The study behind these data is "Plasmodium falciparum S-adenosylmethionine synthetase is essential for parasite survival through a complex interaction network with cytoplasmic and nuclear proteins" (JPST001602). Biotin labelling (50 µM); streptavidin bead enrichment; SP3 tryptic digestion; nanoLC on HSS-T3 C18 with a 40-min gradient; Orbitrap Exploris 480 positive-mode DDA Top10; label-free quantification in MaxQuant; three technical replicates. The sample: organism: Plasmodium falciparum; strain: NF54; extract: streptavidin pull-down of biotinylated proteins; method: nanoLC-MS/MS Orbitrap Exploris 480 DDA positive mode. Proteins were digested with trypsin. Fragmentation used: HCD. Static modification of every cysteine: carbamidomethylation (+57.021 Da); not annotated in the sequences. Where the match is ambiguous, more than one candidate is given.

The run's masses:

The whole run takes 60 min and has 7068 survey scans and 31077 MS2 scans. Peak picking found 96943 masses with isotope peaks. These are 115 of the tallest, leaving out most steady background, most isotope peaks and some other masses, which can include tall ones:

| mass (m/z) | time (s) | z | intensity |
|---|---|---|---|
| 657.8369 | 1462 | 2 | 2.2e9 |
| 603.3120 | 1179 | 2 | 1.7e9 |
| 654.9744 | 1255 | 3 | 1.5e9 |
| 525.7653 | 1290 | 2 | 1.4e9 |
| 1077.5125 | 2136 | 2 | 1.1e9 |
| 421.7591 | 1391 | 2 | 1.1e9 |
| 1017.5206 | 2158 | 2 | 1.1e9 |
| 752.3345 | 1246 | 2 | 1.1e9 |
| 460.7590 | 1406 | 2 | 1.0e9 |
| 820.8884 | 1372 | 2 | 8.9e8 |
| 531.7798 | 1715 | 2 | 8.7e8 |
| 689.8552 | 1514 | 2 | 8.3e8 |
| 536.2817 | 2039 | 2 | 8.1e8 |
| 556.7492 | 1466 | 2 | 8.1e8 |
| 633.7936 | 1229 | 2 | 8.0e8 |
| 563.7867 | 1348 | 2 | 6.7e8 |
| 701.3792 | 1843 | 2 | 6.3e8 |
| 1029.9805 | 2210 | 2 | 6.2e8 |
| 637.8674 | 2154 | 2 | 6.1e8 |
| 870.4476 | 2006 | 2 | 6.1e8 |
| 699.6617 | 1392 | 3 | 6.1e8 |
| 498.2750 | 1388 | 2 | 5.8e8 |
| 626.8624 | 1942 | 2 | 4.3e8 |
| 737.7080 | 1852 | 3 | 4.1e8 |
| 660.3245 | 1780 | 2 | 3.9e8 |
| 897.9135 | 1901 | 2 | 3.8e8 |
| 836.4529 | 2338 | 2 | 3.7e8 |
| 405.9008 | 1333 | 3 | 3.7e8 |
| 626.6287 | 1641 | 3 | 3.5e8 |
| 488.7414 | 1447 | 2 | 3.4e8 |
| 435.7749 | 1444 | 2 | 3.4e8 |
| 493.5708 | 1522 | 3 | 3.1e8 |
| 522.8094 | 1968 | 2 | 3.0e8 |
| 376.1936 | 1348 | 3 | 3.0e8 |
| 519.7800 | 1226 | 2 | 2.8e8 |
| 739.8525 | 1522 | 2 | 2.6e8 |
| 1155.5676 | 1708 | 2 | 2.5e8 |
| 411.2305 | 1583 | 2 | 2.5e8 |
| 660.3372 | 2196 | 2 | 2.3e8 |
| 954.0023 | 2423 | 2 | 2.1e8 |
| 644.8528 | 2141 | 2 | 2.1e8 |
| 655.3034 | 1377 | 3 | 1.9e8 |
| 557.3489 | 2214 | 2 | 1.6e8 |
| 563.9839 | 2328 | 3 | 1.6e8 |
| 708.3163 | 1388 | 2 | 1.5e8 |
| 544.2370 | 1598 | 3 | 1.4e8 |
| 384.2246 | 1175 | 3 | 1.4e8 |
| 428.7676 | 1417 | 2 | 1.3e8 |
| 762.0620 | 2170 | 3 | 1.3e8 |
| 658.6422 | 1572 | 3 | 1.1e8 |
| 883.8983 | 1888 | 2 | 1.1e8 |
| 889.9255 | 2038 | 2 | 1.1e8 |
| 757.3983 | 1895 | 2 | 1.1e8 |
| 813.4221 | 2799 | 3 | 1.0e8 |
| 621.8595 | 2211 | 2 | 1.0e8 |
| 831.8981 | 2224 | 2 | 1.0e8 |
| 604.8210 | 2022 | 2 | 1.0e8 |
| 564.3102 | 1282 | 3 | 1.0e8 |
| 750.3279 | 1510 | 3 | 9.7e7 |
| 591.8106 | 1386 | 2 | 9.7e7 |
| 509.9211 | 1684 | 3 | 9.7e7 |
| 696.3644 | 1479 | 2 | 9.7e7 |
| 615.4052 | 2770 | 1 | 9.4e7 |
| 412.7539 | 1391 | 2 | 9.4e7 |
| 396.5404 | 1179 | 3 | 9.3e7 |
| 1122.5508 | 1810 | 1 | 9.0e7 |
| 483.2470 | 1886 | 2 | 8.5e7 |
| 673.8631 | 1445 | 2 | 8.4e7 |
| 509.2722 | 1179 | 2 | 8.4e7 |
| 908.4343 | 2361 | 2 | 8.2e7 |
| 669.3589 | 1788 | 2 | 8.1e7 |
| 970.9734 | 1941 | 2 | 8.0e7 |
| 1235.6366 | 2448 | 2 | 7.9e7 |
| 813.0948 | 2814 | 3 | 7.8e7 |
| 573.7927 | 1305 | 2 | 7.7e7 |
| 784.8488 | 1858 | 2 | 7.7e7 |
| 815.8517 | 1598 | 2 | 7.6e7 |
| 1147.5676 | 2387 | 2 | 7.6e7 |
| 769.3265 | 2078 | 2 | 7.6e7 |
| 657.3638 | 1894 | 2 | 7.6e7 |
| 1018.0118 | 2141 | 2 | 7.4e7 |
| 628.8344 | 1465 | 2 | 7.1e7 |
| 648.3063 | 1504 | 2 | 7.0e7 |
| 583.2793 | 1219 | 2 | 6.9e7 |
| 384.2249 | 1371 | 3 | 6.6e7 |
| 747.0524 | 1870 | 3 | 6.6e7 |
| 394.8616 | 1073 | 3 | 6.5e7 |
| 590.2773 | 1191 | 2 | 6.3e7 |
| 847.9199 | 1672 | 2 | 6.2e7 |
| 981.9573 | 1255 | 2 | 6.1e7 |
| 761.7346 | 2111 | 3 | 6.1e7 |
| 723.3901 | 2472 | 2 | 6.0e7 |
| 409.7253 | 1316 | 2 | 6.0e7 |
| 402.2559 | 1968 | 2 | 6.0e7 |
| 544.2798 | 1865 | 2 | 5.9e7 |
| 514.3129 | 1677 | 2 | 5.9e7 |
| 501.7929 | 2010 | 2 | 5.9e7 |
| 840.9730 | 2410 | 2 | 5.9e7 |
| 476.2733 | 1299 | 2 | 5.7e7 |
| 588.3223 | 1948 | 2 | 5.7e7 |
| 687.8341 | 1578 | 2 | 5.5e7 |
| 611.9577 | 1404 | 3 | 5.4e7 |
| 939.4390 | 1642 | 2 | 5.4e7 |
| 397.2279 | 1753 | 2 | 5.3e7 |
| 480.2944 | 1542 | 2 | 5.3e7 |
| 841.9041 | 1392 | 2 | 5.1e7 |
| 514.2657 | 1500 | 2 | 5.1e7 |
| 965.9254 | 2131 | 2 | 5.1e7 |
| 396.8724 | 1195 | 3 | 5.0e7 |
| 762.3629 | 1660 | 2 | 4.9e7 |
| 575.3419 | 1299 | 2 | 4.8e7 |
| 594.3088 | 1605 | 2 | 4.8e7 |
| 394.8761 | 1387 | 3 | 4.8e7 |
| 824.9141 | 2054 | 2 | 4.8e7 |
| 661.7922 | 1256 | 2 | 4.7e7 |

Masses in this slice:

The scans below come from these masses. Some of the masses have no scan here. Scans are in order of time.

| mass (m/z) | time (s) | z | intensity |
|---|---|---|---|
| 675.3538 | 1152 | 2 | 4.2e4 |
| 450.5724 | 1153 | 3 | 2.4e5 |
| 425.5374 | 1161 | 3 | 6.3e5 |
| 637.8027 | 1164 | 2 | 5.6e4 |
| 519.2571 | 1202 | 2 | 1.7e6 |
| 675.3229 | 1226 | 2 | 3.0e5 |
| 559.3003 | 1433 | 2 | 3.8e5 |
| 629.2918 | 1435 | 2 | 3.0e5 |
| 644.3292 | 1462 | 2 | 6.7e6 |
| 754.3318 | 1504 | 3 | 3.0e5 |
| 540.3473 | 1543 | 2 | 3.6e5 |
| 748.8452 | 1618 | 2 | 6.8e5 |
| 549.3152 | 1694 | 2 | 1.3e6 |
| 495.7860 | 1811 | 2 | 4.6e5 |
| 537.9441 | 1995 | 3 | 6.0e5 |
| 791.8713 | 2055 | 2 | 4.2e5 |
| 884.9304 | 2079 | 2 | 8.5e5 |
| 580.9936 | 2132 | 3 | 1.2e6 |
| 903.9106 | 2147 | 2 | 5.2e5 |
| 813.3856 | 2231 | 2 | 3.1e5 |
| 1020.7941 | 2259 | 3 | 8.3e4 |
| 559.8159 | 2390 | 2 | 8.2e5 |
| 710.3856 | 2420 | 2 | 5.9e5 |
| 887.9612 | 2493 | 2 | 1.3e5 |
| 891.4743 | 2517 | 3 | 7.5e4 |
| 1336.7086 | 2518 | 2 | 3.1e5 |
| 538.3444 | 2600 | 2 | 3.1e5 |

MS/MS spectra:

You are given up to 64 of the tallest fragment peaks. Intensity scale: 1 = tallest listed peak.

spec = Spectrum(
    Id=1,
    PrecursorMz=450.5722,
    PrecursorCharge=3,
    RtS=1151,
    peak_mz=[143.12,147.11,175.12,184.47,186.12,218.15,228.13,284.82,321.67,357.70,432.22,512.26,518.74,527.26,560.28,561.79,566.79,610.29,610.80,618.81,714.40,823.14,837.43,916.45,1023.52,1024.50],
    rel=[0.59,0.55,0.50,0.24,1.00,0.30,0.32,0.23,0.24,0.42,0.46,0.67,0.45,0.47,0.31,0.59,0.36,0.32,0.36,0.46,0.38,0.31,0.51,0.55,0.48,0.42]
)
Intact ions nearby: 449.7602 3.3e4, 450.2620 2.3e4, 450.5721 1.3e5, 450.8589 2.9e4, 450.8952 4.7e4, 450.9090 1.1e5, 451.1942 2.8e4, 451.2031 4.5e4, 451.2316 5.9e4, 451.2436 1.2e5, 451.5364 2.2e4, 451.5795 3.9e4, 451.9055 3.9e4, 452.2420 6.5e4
Ranked matches:
1. INVGEK[Biotin]HQAK - 85%
Annotation:
| m/z | ion |
|---|---|
| 147.11 | y1 |
| 218.15 | y2 |
| 837.43 | y5 |
| 1023.52 | y7 |
| 512.26 | y7++ |
| 561.79 | y8++ |
| 618.81 | y9++ |
| 228.13 | b2 |
| 566.79 | b8++ |
| 610.29 | y9-NH3++ |
| 610.80 | y9-NH3++ isotope |

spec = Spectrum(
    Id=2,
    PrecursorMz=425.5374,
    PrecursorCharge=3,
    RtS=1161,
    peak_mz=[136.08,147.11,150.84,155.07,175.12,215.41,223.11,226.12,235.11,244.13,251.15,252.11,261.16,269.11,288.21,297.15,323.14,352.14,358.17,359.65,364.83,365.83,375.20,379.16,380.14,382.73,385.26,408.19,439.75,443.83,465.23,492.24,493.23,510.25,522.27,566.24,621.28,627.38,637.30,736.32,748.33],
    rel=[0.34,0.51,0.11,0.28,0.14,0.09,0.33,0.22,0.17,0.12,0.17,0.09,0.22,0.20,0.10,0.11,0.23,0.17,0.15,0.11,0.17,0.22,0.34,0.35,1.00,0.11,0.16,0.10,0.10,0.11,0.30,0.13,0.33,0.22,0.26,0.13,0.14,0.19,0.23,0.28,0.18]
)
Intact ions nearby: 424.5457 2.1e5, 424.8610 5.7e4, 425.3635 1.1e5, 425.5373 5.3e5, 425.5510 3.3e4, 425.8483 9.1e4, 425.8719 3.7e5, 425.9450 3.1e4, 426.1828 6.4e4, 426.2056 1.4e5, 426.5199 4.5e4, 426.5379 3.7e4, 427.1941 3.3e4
Ranked matches:
1. QMHIQDFNNK - 99%
Annotation:
| m/z | ion |
|---|---|
| 147.11 | y1 |
| 261.16 | y2 |
| 375.20 | y3 |
| 522.27 | y4 |
| 637.30 | y5 |
| 510.25 | b4 |
| 244.13 | y2-NH3 |
| 358.17 | y3-NH3 |
| 748.33 | y6-NH3 |
| 379.16 | b3-H2O |
| 380.14 | b3-NH3 |
| 492.24 | b4-H2O |
| 493.23 | b4-NH3 |
| 621.28 | b5-NH3 |
| 736.32 | b6-NH3 |
| 251.15 | internal HI |
| 269.11 | internal MH |

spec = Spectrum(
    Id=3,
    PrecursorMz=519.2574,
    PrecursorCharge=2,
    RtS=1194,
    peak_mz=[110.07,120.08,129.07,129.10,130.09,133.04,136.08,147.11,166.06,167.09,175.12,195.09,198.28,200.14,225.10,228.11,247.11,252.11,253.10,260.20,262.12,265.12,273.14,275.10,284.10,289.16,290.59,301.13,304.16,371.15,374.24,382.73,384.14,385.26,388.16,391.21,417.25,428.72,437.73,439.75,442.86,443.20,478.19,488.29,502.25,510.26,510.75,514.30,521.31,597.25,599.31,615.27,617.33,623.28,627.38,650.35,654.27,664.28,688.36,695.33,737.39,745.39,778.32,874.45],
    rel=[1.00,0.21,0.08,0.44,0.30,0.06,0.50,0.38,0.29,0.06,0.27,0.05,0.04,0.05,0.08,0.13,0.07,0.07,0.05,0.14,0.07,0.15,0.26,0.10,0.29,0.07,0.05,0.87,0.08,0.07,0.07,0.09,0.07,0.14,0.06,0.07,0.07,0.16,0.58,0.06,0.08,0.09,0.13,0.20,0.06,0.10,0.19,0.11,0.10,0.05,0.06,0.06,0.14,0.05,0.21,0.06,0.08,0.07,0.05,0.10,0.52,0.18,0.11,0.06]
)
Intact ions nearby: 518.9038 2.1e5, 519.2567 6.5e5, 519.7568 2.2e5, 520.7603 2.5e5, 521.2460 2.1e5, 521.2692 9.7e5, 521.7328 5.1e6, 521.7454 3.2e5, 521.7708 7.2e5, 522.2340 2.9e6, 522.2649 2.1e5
Ranked matches:
1. YHSEFNIK - 99%
Annotation:
| m/z | ion |
|---|---|
| 147.11 | y1 |
| 260.20 | y2 |
| 374.24 | y3 |
| 521.31 | y4 |
| 650.35 | y5 |
| 737.39 | y6 |
| 874.45 | y7 |
| 437.73 | y7++ |
| 301.13 | b2 |
| 388.16 | b3 |
| 664.28 | b5 |
| 778.32 | b6 |
| 129.10 | y1-H2O |
| 130.09 | y1-NH3 |
| 428.72 | y7-H2O++ |
| 273.14 | a2 |
| 510.26 | precursor-H2O++ |
| 225.10 | internal HS |
| 262.12 | internal FN |
| 478.19 | internal SEFN |
| 110.07 | imm. H |
| 120.08 | imm. F |
| 136.08 | imm. Y |

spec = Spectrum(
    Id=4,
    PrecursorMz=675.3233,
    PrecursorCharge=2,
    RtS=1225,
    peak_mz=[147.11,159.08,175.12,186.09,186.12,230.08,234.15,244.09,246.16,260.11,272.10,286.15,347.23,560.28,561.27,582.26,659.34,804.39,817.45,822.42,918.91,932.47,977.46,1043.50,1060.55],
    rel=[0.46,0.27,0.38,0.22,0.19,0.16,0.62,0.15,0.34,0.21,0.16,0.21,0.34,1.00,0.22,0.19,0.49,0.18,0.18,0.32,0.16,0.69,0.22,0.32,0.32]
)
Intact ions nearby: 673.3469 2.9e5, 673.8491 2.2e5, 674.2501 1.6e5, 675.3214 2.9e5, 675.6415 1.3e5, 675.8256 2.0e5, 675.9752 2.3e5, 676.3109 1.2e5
Ranked matches:
1. TGMQDENNIISK - 99%
Annotation:
| m/z | ion |
|---|---|
| 147.11 | y1 |
| 234.15 | y2 |
| 347.23 | y3 |
| 817.45 | y7 |
| 932.47 | y8 |
| 159.08 | b2 |
| 1043.50 | y9-NH3 |
| 272.10 | b3-H2O |

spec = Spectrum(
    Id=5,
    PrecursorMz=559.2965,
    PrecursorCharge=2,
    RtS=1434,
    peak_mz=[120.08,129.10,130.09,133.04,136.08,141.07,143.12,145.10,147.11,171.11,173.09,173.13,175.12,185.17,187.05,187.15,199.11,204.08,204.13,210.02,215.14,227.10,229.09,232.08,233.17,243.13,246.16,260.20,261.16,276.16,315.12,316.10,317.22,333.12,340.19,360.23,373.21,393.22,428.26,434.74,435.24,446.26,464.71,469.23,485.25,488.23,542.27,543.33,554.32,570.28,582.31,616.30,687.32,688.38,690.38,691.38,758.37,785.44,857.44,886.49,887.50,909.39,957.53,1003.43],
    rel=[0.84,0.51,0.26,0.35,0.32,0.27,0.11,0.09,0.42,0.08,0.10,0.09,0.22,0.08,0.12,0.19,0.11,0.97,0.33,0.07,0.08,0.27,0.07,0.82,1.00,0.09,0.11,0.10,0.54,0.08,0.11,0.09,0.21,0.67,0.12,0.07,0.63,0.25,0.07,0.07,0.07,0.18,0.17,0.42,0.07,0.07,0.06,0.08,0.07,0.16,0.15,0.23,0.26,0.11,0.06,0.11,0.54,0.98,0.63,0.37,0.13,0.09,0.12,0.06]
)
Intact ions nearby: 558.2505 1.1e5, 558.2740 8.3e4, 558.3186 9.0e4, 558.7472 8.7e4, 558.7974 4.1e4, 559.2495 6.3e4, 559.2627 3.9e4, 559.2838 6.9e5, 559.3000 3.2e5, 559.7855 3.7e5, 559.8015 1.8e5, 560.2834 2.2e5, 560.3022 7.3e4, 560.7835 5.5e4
Ranked matches:
1. FIVAAGADPEK - 90%
Annotation:
| m/z | ion |
|---|---|
| 147.11 | y1 |
| 276.16 | y2 |
| 373.21 | y3 |
| 488.23 | y4 |
| 616.30 | y6 |
| 687.32 | y7 |
| 758.37 | y8 |
| 857.44 | y9 |
| 261.16 | b2 |
| 360.23 | b3 |
| 129.10 | y1-H2O |
| 130.09 | y1-NH3 |
| 233.17 | a2 |
| 120.08 | imm. F |

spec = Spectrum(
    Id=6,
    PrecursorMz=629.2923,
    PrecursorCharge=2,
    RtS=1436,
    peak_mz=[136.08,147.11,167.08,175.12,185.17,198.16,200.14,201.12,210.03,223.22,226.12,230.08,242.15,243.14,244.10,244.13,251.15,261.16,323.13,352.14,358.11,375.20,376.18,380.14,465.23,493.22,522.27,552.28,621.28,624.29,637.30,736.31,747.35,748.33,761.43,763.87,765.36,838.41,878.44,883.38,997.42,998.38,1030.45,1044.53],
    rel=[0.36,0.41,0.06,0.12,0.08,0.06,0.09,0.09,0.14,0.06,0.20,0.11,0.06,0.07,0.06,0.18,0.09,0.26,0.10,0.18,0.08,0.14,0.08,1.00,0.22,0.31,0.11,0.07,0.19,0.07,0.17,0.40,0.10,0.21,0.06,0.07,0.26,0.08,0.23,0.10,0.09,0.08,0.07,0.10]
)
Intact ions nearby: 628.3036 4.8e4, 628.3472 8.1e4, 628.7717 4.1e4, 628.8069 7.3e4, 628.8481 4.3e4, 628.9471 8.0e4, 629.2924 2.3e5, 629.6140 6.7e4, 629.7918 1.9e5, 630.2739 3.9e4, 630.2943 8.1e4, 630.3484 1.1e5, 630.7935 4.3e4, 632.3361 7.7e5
Against scan 2, the neutral mass is about 17.02 Da lighter. Shared peaks include scan 2's y1, y2, y3, y4 and y5. Shifted by that mass: scan 2's b4 to 493.22.
Ranked matches:
1. [Gln->pyro-Glu]-QMHIQDFNNK - 99%
Annotation:
| m/z | ion |
|---|---|
| 147.11 | y1 |
| 261.16 | y2 |
| 375.20 | y3 |
| 522.27 | y4 |
| 637.30 | y5 |
| 765.36 | y6 |
| 878.44 | y7 |
| 380.14 | b3 |
| 493.22 | b4 |
| 621.28 | b5 |
| 736.31 | b6 |
| 883.38 | b7 |
| 997.42 | b8 |
| 244.13 | y2-NH3 |
| 747.35 | y6-H2O |
| 748.33 | y6-NH3 |
| 352.14 | a3 |
| 465.23 | a4 |
| 251.15 | internal HI |

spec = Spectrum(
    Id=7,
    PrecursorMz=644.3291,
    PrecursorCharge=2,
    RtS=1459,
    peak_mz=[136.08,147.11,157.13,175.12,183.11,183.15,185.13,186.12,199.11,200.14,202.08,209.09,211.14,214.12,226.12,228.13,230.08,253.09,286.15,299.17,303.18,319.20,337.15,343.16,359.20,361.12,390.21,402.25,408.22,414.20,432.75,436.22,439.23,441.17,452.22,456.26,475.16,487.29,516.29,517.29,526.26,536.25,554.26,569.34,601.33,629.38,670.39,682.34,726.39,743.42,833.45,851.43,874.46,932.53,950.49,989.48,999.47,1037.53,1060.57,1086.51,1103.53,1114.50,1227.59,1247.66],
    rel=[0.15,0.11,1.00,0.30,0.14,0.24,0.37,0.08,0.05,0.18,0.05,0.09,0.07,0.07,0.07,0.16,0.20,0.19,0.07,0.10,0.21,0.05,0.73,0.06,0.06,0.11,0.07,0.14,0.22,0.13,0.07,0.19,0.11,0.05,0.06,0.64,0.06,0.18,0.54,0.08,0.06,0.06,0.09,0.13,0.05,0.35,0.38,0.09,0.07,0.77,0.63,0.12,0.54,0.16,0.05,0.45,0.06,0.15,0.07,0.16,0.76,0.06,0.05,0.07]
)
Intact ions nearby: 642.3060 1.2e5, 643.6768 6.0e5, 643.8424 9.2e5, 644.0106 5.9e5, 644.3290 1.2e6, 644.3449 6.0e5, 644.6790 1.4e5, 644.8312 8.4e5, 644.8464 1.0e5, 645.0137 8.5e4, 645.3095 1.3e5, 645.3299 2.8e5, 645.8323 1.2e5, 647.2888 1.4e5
Ranked matches:
1. ALNDMNINVQR - 99%
Annotation:
| m/z | ion |
|---|---|
| 175.12 | y1 |
| 303.18 | y2 |
| 402.25 | y3 |
| 516.29 | y4 |
| 629.38 | y5 |
| 743.42 | y6 |
| 874.46 | y7 |
| 989.48 | y8 |
| 1103.53 | y9 |
| 185.13 | b2 |
| 299.17 | b3 |
| 414.20 | b4 |
| 286.15 | y2-NH3 |
| 726.39 | y6-NH3 |
| 1086.51 | y9-NH3 |
| 157.13 | a2 |
| 186.12 | internal NV-CO |
| 200.14 | internal LN-CO |
| 202.08 | internal ND-CO |
| 214.12 | internal NV |
| 228.13 | internal LN |
| 230.08 | internal ND |
| 343.16 | internal LND |
| 361.12 | internal NDM |
| 475.16 | internal NDMN |
Probable co-eluting peptide: HDTSLKPISVSYNPATAK/3 at m/z 643.68, with y1 147.11, b2 253.09, y3 319.20, b4 441.17, y5 487.29, b5 554.26, y6 601.33, y8 851.43, y9 950.49, y10 1037.53, y12 1247.66

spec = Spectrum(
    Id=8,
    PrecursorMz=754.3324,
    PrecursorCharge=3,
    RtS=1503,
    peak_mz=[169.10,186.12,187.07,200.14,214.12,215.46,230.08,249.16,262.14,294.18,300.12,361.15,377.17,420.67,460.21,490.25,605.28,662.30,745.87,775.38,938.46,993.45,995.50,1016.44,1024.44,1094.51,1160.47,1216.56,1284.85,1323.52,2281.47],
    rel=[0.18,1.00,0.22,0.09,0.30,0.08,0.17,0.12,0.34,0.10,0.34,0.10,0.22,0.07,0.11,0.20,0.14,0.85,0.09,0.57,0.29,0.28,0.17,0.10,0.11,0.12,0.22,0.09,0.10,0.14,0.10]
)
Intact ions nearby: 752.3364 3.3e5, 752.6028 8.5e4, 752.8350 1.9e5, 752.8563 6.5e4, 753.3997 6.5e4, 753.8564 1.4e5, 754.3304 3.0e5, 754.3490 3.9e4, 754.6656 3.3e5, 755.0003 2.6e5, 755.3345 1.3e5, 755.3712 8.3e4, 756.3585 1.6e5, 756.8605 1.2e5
Ranked matches:
1. NVNDSKEEEDYYIGDIDDK - 99%
Annotation:
| m/z | ion |
|---|---|
| 262.14 | y2 |
| 377.17 | y3 |
| 490.25 | y4 |
| 605.28 | y5 |
| 662.30 | y6 |
| 775.38 | y7 |
| 938.46 | y8 |
| 1024.44 | y17++ |
| 214.12 | b2 |
| 1160.47 | b10 |
| 1323.52 | b11 |
| 186.12 | a2 |
| 230.08 | internal ND |

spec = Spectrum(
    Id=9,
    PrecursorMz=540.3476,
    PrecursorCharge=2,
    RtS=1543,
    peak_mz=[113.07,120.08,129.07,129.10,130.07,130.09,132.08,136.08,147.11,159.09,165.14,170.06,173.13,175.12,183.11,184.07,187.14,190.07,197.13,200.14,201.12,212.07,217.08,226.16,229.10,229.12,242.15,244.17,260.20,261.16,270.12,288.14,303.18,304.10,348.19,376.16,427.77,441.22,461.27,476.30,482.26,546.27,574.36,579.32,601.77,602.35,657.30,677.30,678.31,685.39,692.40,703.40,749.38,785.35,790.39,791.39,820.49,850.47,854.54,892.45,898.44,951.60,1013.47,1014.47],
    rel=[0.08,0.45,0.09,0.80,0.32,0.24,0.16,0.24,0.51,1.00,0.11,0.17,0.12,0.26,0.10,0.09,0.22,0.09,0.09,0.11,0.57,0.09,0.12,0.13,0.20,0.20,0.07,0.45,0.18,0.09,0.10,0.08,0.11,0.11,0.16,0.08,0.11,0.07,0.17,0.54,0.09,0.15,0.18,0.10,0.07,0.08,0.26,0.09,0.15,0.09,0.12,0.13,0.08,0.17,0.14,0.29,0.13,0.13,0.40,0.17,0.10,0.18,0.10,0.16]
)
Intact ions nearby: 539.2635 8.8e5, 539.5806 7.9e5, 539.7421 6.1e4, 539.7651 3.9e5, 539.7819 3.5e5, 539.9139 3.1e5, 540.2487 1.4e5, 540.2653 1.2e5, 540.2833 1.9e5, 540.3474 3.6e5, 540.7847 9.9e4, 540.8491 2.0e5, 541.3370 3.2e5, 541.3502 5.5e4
Ranked matches:
1. KPPVDGIILK - 90%
Annotation:
| m/z | ion |
|---|---|
| 147.11 | y1 |
| 260.20 | y2 |
| 854.54 | y8 |
| 427.77 | y8++ |
| 951.60 | y9 |
| 476.30 | y9++ |
| 226.16 | b2 |
| 820.49 | b8 |
| 129.10 | y1-H2O |
| 130.09 | y1-NH3 |
Probable co-eluting peptide: VEWGMDLQSEHER/3 at m/z 539.25, with y1 175.12, y3 441.22, y5 657.30, y6 785.35, y7 898.44, y8 1013.47

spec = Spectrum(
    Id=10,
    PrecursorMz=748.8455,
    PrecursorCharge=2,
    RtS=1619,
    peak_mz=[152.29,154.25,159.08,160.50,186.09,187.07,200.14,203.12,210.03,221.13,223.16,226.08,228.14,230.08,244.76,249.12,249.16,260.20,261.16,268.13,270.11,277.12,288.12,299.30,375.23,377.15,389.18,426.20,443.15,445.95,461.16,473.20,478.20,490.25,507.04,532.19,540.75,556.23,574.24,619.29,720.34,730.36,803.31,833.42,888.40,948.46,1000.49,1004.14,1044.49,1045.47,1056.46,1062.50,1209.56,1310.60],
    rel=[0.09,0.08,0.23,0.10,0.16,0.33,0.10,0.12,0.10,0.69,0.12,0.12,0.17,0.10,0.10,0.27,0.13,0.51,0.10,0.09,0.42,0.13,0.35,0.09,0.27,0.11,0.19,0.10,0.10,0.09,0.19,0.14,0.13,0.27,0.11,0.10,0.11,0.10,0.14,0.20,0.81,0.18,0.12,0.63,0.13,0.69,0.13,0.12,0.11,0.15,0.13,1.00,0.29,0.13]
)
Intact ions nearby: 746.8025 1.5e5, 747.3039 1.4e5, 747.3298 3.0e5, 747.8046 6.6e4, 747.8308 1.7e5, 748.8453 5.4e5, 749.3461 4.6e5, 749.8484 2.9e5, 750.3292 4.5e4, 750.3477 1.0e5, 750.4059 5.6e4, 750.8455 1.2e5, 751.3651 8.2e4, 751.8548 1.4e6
Ranked matches:
1. ADTFNDLTEDDIK - 99%
Annotation:
| m/z | ion |
|---|---|
| 260.20 | y2 |
| 375.23 | y3 |
| 490.25 | y4 |
| 619.29 | y5 |
| 720.34 | y6 |
| 833.42 | y7 |
| 948.46 | y8 |
| 1062.50 | y9 |
| 1209.56 | y10 |
| 1310.60 | y11 |
| 187.07 | b2 |
| 288.12 | b3 |
| 1044.49 | y9-H2O |
| 1045.47 | y9-NH3 |
| 270.11 | b3-H2O |
| 159.08 | a2 |
| 221.13 | internal TF-CO |
| 230.08 | internal ND |
| 249.12 | internal TF |
| 377.15 | internal FND |
| 478.20 | internal DTFN |

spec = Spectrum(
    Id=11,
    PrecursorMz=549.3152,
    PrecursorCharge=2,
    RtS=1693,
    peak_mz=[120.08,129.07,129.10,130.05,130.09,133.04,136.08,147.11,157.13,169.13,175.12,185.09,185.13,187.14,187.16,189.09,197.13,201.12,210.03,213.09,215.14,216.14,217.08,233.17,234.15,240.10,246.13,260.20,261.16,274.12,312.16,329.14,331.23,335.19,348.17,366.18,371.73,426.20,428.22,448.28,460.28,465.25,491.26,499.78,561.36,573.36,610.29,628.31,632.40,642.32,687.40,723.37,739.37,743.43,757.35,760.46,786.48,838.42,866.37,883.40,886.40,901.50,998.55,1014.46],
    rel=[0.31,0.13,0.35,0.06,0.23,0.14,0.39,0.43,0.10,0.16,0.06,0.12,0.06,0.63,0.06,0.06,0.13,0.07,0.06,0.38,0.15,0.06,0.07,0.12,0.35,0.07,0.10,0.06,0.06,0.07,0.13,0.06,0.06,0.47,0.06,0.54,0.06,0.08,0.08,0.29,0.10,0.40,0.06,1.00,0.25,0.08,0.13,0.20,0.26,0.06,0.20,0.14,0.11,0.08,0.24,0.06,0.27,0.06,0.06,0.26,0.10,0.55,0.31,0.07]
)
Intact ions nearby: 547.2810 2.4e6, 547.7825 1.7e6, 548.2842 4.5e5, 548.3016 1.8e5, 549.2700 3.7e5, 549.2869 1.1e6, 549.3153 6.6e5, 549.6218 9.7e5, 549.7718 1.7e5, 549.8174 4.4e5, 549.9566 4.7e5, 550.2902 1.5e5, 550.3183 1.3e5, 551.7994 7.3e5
Ranked matches:
1. VPDVNIEAIK - 99%
Annotation:
| m/z | ion |
|---|---|
| 147.11 | y1 |
| 260.20 | y2 |
| 331.23 | y3 |
| 460.28 | y4 |
| 573.36 | y5 |
| 687.40 | y6 |
| 786.48 | y7 |
| 901.50 | y8 |
| 998.55 | y9 |
| 499.78 | y9++ |
| 197.13 | b2 |
| 312.16 | b3 |
| 838.42 | b8 |
| 129.10 | y1-H2O |
| 130.09 | y1-NH3 |
| 491.26 | y9-NH3++ |
| 169.13 | a2 |
| 329.14 | internal DVN |
| 426.20 | internal PDVN |
| 428.22 | internal NIEA |
Probable co-eluting peptide: DLHVYEEQALITSK/3 at m/z 549.29, with y2 234.15, y3 335.19, b3 366.18, y4 448.28, b4 465.25, y5 561.36, b5 628.31, y6 632.40, b6 757.35, y7 760.46, b7 886.40, b8 1014.46

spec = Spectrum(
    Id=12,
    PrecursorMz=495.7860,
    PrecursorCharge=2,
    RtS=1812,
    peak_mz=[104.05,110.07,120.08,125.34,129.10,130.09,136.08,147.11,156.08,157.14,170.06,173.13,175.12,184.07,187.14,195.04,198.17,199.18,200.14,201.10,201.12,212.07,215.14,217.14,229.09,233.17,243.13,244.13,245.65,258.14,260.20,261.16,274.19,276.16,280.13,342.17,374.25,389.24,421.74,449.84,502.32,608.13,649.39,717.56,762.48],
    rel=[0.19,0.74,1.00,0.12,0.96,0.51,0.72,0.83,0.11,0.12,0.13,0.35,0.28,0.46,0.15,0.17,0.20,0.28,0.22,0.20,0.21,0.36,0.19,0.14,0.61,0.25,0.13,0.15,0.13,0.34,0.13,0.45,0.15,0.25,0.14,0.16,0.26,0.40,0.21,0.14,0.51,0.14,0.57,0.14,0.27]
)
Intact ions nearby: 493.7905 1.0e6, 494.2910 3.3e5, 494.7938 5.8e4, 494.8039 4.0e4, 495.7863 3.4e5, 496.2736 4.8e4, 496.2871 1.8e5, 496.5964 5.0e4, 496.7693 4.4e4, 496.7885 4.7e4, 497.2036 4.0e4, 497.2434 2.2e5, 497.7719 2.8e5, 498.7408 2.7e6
Ranked matches:
1. NNLFIIEK - 99%
Annotation:
| m/z | ion |
|---|---|
| 147.11 | y1 |
| 276.16 | y2 |
| 389.24 | y3 |
| 502.32 | y4 |
| 649.39 | y5 |
| 762.48 | y6 |
| 229.09 | b2 |
| 342.17 | b3 |
| 129.10 | y1-H2O |
| 130.09 | y1-NH3 |
| 258.14 | y2-H2O |
| 212.07 | b2-NH3 |
| 201.10 | a2 |
| 215.14 | internal IE-CO |
| 233.17 | internal LF-CO |
| 243.13 | internal IE |
| 261.16 | internal LF |
| 120.08 | imm. F |

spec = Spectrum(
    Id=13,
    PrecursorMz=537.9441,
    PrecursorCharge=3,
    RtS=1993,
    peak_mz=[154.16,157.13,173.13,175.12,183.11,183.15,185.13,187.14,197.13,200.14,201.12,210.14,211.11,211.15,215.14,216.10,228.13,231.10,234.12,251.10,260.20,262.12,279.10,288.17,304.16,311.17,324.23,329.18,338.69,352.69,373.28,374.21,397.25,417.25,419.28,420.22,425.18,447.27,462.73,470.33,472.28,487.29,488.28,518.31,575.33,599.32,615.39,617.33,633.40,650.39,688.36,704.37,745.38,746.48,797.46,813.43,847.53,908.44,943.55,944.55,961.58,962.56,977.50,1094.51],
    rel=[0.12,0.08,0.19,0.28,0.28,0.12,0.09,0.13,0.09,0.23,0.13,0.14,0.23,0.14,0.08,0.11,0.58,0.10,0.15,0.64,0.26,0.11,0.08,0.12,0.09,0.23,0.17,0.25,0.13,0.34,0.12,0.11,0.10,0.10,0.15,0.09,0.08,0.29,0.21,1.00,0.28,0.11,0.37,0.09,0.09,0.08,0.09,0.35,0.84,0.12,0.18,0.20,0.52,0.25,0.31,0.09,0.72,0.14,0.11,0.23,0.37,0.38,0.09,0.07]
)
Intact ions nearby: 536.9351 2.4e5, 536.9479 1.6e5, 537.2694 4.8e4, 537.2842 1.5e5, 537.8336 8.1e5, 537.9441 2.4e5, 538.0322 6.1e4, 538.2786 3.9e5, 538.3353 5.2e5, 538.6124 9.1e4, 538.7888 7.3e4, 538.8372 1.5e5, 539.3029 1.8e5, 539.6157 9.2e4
Ranked matches:
1. LSSSMIPGYTGFVPR - 35%
Annotation:
| m/z | ion |
|---|---|
| 175.12 | y1 |
| 518.31 | y4 |
| 575.33 | y5 |
| 288.17 | y5++ |
| 338.69 | y6++ |
| 420.22 | y7++ |
| 201.12 | b2 |
| 183.11 | b2-H2O |
| 173.13 | a2 |
Probable co-eluting peptide: INTIYPLLK/2 at m/z 537.83, with b2 228.13, y2 260.20, b3 329.18, y3 373.28, y4 470.33, y5 633.40, y6 746.48, y7 847.53, y8 961.58

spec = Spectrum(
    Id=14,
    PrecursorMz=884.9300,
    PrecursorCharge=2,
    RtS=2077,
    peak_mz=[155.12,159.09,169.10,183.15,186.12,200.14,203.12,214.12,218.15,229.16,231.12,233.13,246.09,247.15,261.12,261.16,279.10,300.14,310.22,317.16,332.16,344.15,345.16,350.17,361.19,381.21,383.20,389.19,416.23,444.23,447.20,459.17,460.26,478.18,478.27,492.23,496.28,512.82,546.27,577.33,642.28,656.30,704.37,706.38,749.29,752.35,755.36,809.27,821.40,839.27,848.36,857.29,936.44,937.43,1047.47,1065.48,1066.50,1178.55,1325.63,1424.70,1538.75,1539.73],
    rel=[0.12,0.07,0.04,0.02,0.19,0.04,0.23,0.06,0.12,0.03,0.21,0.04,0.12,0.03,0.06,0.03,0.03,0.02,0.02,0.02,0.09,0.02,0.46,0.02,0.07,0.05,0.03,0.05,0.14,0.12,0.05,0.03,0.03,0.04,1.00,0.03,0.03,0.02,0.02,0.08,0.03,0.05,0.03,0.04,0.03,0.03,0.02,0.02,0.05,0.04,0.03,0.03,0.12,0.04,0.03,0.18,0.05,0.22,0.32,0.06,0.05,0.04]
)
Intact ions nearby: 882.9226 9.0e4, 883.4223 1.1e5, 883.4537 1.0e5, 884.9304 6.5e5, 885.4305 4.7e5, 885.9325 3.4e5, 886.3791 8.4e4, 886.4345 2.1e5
Ranked matches:
1. VMNVFLEDDEVPYAK - 99%
Annotation:
| m/z | ion |
|---|---|
| 218.15 | y2 |
| 381.21 | y3 |
| 478.27 | y4 |
| 577.33 | y5 |
| 706.38 | y6 |
| 821.40 | y7 |
| 936.44 | y8 |
| 1065.48 | y9 |
| 1178.55 | y10 |
| 1325.63 | y11 |
| 1424.70 | y12 |
| 1538.75 | y13 |
| 231.12 | b2 |
| 345.16 | b3 |
| 444.23 | b4 |
| 704.37 | b6 |
| 200.14 | y2-H2O |
| 460.26 | y4-H2O |
| 1047.47 | y9-H2O |
| 203.12 | a2 |
| 416.23 | a4 |
| 186.12 | internal NV-CO |
| 214.12 | internal NV |
| 233.13 | internal PY-CO |
| 246.09 | internal MN |
| 247.15 | internal VF |
| 261.12 | internal PY |
| 261.16 | internal FL |
| 332.16 | internal PYA |
| 361.19 | internal NVF |
| 459.17 | internal DDEV |
| 492.23 | internal MNVF |

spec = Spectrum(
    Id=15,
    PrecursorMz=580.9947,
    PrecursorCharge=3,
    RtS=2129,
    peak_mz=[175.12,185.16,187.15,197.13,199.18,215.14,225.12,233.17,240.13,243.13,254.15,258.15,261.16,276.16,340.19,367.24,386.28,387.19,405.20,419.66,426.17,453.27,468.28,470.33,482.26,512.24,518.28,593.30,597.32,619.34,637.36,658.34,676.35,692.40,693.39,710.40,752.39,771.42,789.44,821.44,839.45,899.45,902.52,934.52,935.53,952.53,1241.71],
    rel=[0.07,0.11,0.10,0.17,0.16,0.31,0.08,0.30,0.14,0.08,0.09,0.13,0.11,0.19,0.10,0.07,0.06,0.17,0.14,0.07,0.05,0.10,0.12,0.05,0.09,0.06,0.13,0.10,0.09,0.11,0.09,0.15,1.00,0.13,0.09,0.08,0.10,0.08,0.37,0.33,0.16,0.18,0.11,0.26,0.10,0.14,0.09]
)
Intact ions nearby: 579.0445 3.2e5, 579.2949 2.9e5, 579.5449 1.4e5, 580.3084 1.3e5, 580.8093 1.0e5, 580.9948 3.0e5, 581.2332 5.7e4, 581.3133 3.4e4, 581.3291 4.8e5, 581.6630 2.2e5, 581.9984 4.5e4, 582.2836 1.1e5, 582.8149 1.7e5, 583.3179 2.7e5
Ranked matches:
1. EIEKPLELLGTIEEK - 99%
Annotation:
| m/z | ion |
|---|---|
| 276.16 | y2 |
| 405.20 | y3 |
| 518.28 | y4 |
| 619.34 | y5 |
| 676.35 | y6 |
| 789.44 | y7 |
| 902.52 | y8 |
| 1241.71 | y11 |
| 243.13 | b2 |
| 597.32 | b5 |
| 710.40 | b6 |
| 839.45 | b7 |
| 952.53 | b8 |
| 258.15 | y2-H2O |
| 387.19 | y3-H2O |
| 658.34 | y6-H2O |
| 771.42 | y7-H2O |
| 225.12 | b2-H2O |
| 482.26 | b4-H2O |
| 692.40 | b6-H2O |
| 693.39 | b6-NH3 |
| 821.44 | b7-H2O |
| 934.52 | b8-H2O |
| 215.14 | a2 |
| 340.19 | internal PLE |
| 468.28 | internal IEKP |

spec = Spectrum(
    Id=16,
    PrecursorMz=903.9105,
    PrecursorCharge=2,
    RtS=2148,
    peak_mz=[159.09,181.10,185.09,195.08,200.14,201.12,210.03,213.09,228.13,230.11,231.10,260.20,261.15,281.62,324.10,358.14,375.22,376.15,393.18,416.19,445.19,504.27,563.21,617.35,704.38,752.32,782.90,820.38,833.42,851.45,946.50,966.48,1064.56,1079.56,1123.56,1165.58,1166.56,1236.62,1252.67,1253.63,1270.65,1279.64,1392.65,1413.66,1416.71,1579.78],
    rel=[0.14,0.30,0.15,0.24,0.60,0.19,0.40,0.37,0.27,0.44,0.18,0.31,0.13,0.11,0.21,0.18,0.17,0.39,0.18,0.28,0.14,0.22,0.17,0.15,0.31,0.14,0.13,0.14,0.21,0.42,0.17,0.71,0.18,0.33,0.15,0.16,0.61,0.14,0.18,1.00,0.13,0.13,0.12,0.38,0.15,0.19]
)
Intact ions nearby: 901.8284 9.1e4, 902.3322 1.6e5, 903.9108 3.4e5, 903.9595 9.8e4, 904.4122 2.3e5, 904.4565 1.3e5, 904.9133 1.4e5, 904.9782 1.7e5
Ranked matches:
1. ETYCSSLDFSLEDLK - 99%
Annotation:
| m/z | ion |
|---|---|
| 260.20 | y2 |
| 375.22 | y3 |
| 504.27 | y4 |
| 617.35 | y5 |
| 704.38 | y6 |
| 851.45 | y7 |
| 966.48 | y8 |
| 1079.56 | y9 |
| 1253.63 | y11 |
| 1413.66 | y12 |
| 231.10 | b2 |
| 213.09 | b2-H2O |
| 376.15 | b3-H2O |
| 201.12 | internal SL |
| 324.10 | internal YC |

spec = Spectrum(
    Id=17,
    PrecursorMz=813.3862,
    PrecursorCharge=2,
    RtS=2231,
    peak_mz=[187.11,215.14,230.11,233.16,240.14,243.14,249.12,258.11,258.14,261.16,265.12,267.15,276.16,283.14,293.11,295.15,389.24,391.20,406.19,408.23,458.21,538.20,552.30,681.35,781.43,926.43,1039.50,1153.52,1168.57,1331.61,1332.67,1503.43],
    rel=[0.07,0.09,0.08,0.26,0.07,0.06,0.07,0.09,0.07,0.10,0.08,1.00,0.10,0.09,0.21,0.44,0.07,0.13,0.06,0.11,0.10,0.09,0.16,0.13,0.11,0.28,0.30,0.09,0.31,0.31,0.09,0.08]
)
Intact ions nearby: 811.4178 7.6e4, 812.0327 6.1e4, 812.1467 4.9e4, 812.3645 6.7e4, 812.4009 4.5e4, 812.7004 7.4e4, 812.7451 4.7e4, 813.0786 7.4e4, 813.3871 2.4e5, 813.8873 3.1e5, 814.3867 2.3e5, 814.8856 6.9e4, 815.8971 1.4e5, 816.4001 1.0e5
Ranked matches:
1. FFYELNMEYIEK - 99%
Annotation:
| m/z | ion |
|---|---|
| 276.16 | y2 |
| 389.24 | y3 |
| 552.30 | y4 |
| 681.35 | y5 |
| 926.43 | y7 |
| 1039.50 | y8 |
| 1168.57 | y9 |
| 1331.61 | y10 |
| 295.15 | b2 |
| 458.21 | b3 |
| 258.14 | y2-H2O |
| 267.15 | a2 |
| 265.12 | internal YE-CO |
| 293.11 | internal YE |
| 538.20 | internal NMEY |

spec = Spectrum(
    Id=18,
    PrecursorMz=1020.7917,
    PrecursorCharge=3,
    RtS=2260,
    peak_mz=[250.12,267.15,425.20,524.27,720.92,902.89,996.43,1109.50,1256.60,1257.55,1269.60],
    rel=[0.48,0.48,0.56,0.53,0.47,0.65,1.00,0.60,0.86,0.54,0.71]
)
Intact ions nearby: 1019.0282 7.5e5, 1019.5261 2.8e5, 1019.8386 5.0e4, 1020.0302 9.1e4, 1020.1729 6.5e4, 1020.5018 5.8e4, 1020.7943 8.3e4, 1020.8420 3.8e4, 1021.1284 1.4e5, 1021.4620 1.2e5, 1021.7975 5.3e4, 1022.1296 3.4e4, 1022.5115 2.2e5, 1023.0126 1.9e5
Ranked matches:
1. NYDSNEHLIDDNFNLFLNNEDVDYK - 60%
Annotation:
| m/z | ion |
|---|---|
| 425.20 | y3 |
| 524.27 | y4 |
| 996.43 | y8 |
| 1109.50 | y9 |
| 1256.60 | y10 |
| 902.89 | b15++ |
| 250.12 | a2 |

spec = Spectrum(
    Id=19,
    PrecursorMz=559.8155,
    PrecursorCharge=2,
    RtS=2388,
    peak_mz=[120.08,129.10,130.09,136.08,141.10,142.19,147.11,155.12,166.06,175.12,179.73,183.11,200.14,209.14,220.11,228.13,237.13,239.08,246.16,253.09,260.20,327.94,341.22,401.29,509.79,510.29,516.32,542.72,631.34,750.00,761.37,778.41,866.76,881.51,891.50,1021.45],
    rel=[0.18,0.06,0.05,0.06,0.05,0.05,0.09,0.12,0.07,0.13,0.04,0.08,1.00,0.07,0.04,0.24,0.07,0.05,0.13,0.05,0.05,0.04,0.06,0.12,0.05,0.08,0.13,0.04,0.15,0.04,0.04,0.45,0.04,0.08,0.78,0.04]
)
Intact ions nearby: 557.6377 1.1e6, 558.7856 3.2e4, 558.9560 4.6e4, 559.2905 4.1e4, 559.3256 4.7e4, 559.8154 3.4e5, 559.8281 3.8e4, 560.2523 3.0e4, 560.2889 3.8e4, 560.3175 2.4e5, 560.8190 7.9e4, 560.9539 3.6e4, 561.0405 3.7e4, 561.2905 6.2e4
Ranked matches:
1. NILFDDLLR - 99%
Annotation:
| m/z | ion |
|---|---|
| 175.12 | y1 |
| 401.29 | y3 |
| 516.32 | y4 |
| 631.34 | y5 |
| 778.41 | y6 |
| 891.50 | y7 |
| 228.13 | b2 |
| 341.22 | b3 |
| 200.14 | a2 |
| 120.08 | imm. F |

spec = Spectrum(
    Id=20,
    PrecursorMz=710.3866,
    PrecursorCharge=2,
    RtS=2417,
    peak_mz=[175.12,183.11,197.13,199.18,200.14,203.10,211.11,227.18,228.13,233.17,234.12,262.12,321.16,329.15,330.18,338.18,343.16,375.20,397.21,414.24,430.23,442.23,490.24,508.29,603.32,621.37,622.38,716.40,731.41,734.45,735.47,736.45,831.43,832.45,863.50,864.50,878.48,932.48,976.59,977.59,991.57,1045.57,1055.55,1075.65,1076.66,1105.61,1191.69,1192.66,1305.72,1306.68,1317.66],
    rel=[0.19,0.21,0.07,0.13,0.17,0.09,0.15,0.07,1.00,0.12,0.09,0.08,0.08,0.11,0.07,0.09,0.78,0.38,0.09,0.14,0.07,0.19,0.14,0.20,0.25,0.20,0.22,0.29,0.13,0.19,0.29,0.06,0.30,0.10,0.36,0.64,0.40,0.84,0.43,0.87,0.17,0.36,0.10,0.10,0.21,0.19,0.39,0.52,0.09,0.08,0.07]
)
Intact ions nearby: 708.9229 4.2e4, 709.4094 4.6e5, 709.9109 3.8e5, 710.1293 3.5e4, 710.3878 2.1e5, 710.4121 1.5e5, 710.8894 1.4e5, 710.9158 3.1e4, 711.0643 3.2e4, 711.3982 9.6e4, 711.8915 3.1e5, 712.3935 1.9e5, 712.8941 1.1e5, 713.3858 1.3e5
Ranked matches:
1. INFLTDILNSNR - 99%
Annotation:
| m/z | ion |
|---|---|
| 175.12 | y1 |
| 490.24 | y4 |
| 603.32 | y5 |
| 716.40 | y6 |
| 831.43 | y7 |
| 932.48 | y8 |
| 1045.57 | y9 |
| 1306.68 | y11 |
| 228.13 | b2 |
| 375.20 | b3 |
| 211.11 | b2-NH3 |
| 200.14 | a2 |

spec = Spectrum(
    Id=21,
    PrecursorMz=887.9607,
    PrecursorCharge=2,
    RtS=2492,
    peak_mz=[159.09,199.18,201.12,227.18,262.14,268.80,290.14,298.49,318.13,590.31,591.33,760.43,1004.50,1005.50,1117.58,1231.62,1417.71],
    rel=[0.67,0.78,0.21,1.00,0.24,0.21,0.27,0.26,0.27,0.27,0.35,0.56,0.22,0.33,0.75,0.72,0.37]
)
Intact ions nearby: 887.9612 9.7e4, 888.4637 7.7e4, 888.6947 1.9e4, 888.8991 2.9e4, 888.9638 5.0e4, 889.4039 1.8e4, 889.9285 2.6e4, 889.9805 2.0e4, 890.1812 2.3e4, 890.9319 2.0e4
Ranked matches:
1. LLMWNLDEGLSQIDK - 99%
Annotation:
| m/z | ion |
|---|---|
| 262.14 | y2 |
| 760.43 | y7 |
| 1004.50 | y9 |
| 1117.58 | y10 |
| 1231.62 | y11 |
| 1417.71 | y12 |
| 227.18 | b2 |
| 199.18 | a2 |
| 201.12 | internal LS |
| 290.14 | internal MW-CO |
| 318.13 | internal MW |
| 159.09 | imm. W |

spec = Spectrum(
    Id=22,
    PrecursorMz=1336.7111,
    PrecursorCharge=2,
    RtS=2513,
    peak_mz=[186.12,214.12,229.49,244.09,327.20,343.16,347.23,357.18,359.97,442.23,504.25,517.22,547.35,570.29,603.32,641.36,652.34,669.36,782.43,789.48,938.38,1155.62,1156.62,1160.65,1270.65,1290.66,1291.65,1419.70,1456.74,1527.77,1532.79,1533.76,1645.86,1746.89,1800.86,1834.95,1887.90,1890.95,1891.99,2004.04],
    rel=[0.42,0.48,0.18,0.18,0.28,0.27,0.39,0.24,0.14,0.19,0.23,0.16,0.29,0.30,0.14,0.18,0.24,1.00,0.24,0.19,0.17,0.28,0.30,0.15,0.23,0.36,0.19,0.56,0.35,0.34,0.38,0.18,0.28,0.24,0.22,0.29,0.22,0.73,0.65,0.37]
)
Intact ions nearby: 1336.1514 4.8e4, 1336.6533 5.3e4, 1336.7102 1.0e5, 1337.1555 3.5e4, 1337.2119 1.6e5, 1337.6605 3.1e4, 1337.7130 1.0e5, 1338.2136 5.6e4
Ranked matches:
1. NVIDQVIGSTLIESNNADEITVTVK - 99%
Annotation:
| m/z | ion |
|---|---|
| 347.23 | y3 |
| 547.35 | y5 |
| 789.48 | y7 |
| 1290.66 | y12 |
| 1419.70 | y13 |
| 1532.79 | y14 |
| 1645.86 | y15 |
| 1746.89 | y16 |
| 1890.95 | y18 |
| 2004.04 | y19 |
| 214.12 | b2 |
| 327.20 | b3 |
| 442.23 | b4 |
| 570.29 | b5 |
| 669.36 | b6 |
| 782.43 | b7 |
| 1270.65 | y24-H2O++ |
| 652.34 | b6-NH3 |
| 186.12 | a2 |
| 641.36 | a6 |
| 244.09 | internal DQ |
| 343.16 | internal DQV |
| 357.18 | internal IDQ |

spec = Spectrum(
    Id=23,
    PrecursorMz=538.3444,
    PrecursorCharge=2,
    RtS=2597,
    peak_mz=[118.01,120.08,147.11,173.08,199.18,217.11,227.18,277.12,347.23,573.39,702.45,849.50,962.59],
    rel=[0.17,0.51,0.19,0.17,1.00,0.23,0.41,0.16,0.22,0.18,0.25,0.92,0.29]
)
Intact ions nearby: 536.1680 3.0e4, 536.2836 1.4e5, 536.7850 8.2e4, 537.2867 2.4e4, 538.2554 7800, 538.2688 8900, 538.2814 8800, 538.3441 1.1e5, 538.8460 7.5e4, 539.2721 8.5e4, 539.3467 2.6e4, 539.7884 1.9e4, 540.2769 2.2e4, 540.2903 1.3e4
Ranked matches:
1. ILFELLSLK - 99%
Annotation:
| m/z | ion |
|---|---|
| 147.11 | y1 |
| 347.23 | y3 |
| 573.39 | y5 |
| 702.45 | y6 |
| 849.50 | y7 |
| 962.59 | y8 |
| 227.18 | b2 |
| 199.18 | a2 |
| 277.12 | internal FE |
| 120.08 | imm. F |

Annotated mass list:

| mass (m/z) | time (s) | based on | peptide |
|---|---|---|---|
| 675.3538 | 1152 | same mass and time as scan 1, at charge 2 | INVGEK[Biotin]HQAK |
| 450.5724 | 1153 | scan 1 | INVGEK[Biotin]HQAK |
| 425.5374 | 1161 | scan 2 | QMHIQDFNNK |
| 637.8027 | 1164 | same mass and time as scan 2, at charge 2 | QMHIQDFNNK |
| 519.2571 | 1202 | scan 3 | YHSEFNIK |
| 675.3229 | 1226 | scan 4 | TGMQDENNIISK |
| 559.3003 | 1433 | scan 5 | FIVAAGADPEK |
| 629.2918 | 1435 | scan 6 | [Gln->pyro-Glu]-QMHIQDFNNK |
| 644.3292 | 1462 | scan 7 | ALNDMNINVQR |
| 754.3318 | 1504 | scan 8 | NVNDSKEEEDYYIGDIDDK |
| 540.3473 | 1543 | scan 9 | KPPVDGIILK |
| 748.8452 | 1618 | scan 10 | ADTFNDLTEDDIK |
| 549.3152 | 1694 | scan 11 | VPDVNIEAIK |
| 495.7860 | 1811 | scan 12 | NNLFIIEK |
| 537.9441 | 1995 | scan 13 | LSSSMIPGYTGFVPR (only a guess) |
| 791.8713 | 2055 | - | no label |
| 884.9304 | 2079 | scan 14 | VMNVFLEDDEVPYAK |
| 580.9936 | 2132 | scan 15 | EIEKPLELLGTIEEK |
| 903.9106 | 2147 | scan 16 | ETYCSSLDFSLEDLK |
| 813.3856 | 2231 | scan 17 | FFYELNMEYIEK |
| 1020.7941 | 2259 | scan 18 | NYDSNEHLIDDNFNLFLNNEDVDYK (uncertain) |
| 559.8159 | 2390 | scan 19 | NILFDDLLR |
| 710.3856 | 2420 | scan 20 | INFLTDILNSNR |
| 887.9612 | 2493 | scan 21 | LLMWNLDEGLSQIDK |
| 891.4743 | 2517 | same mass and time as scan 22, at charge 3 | NVIDQVIGSTLIESNNADEITVTVK |
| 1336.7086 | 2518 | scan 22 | NVIDQVIGSTLIESNNADEITVTVK |
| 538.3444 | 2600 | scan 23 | ILFELLSLK |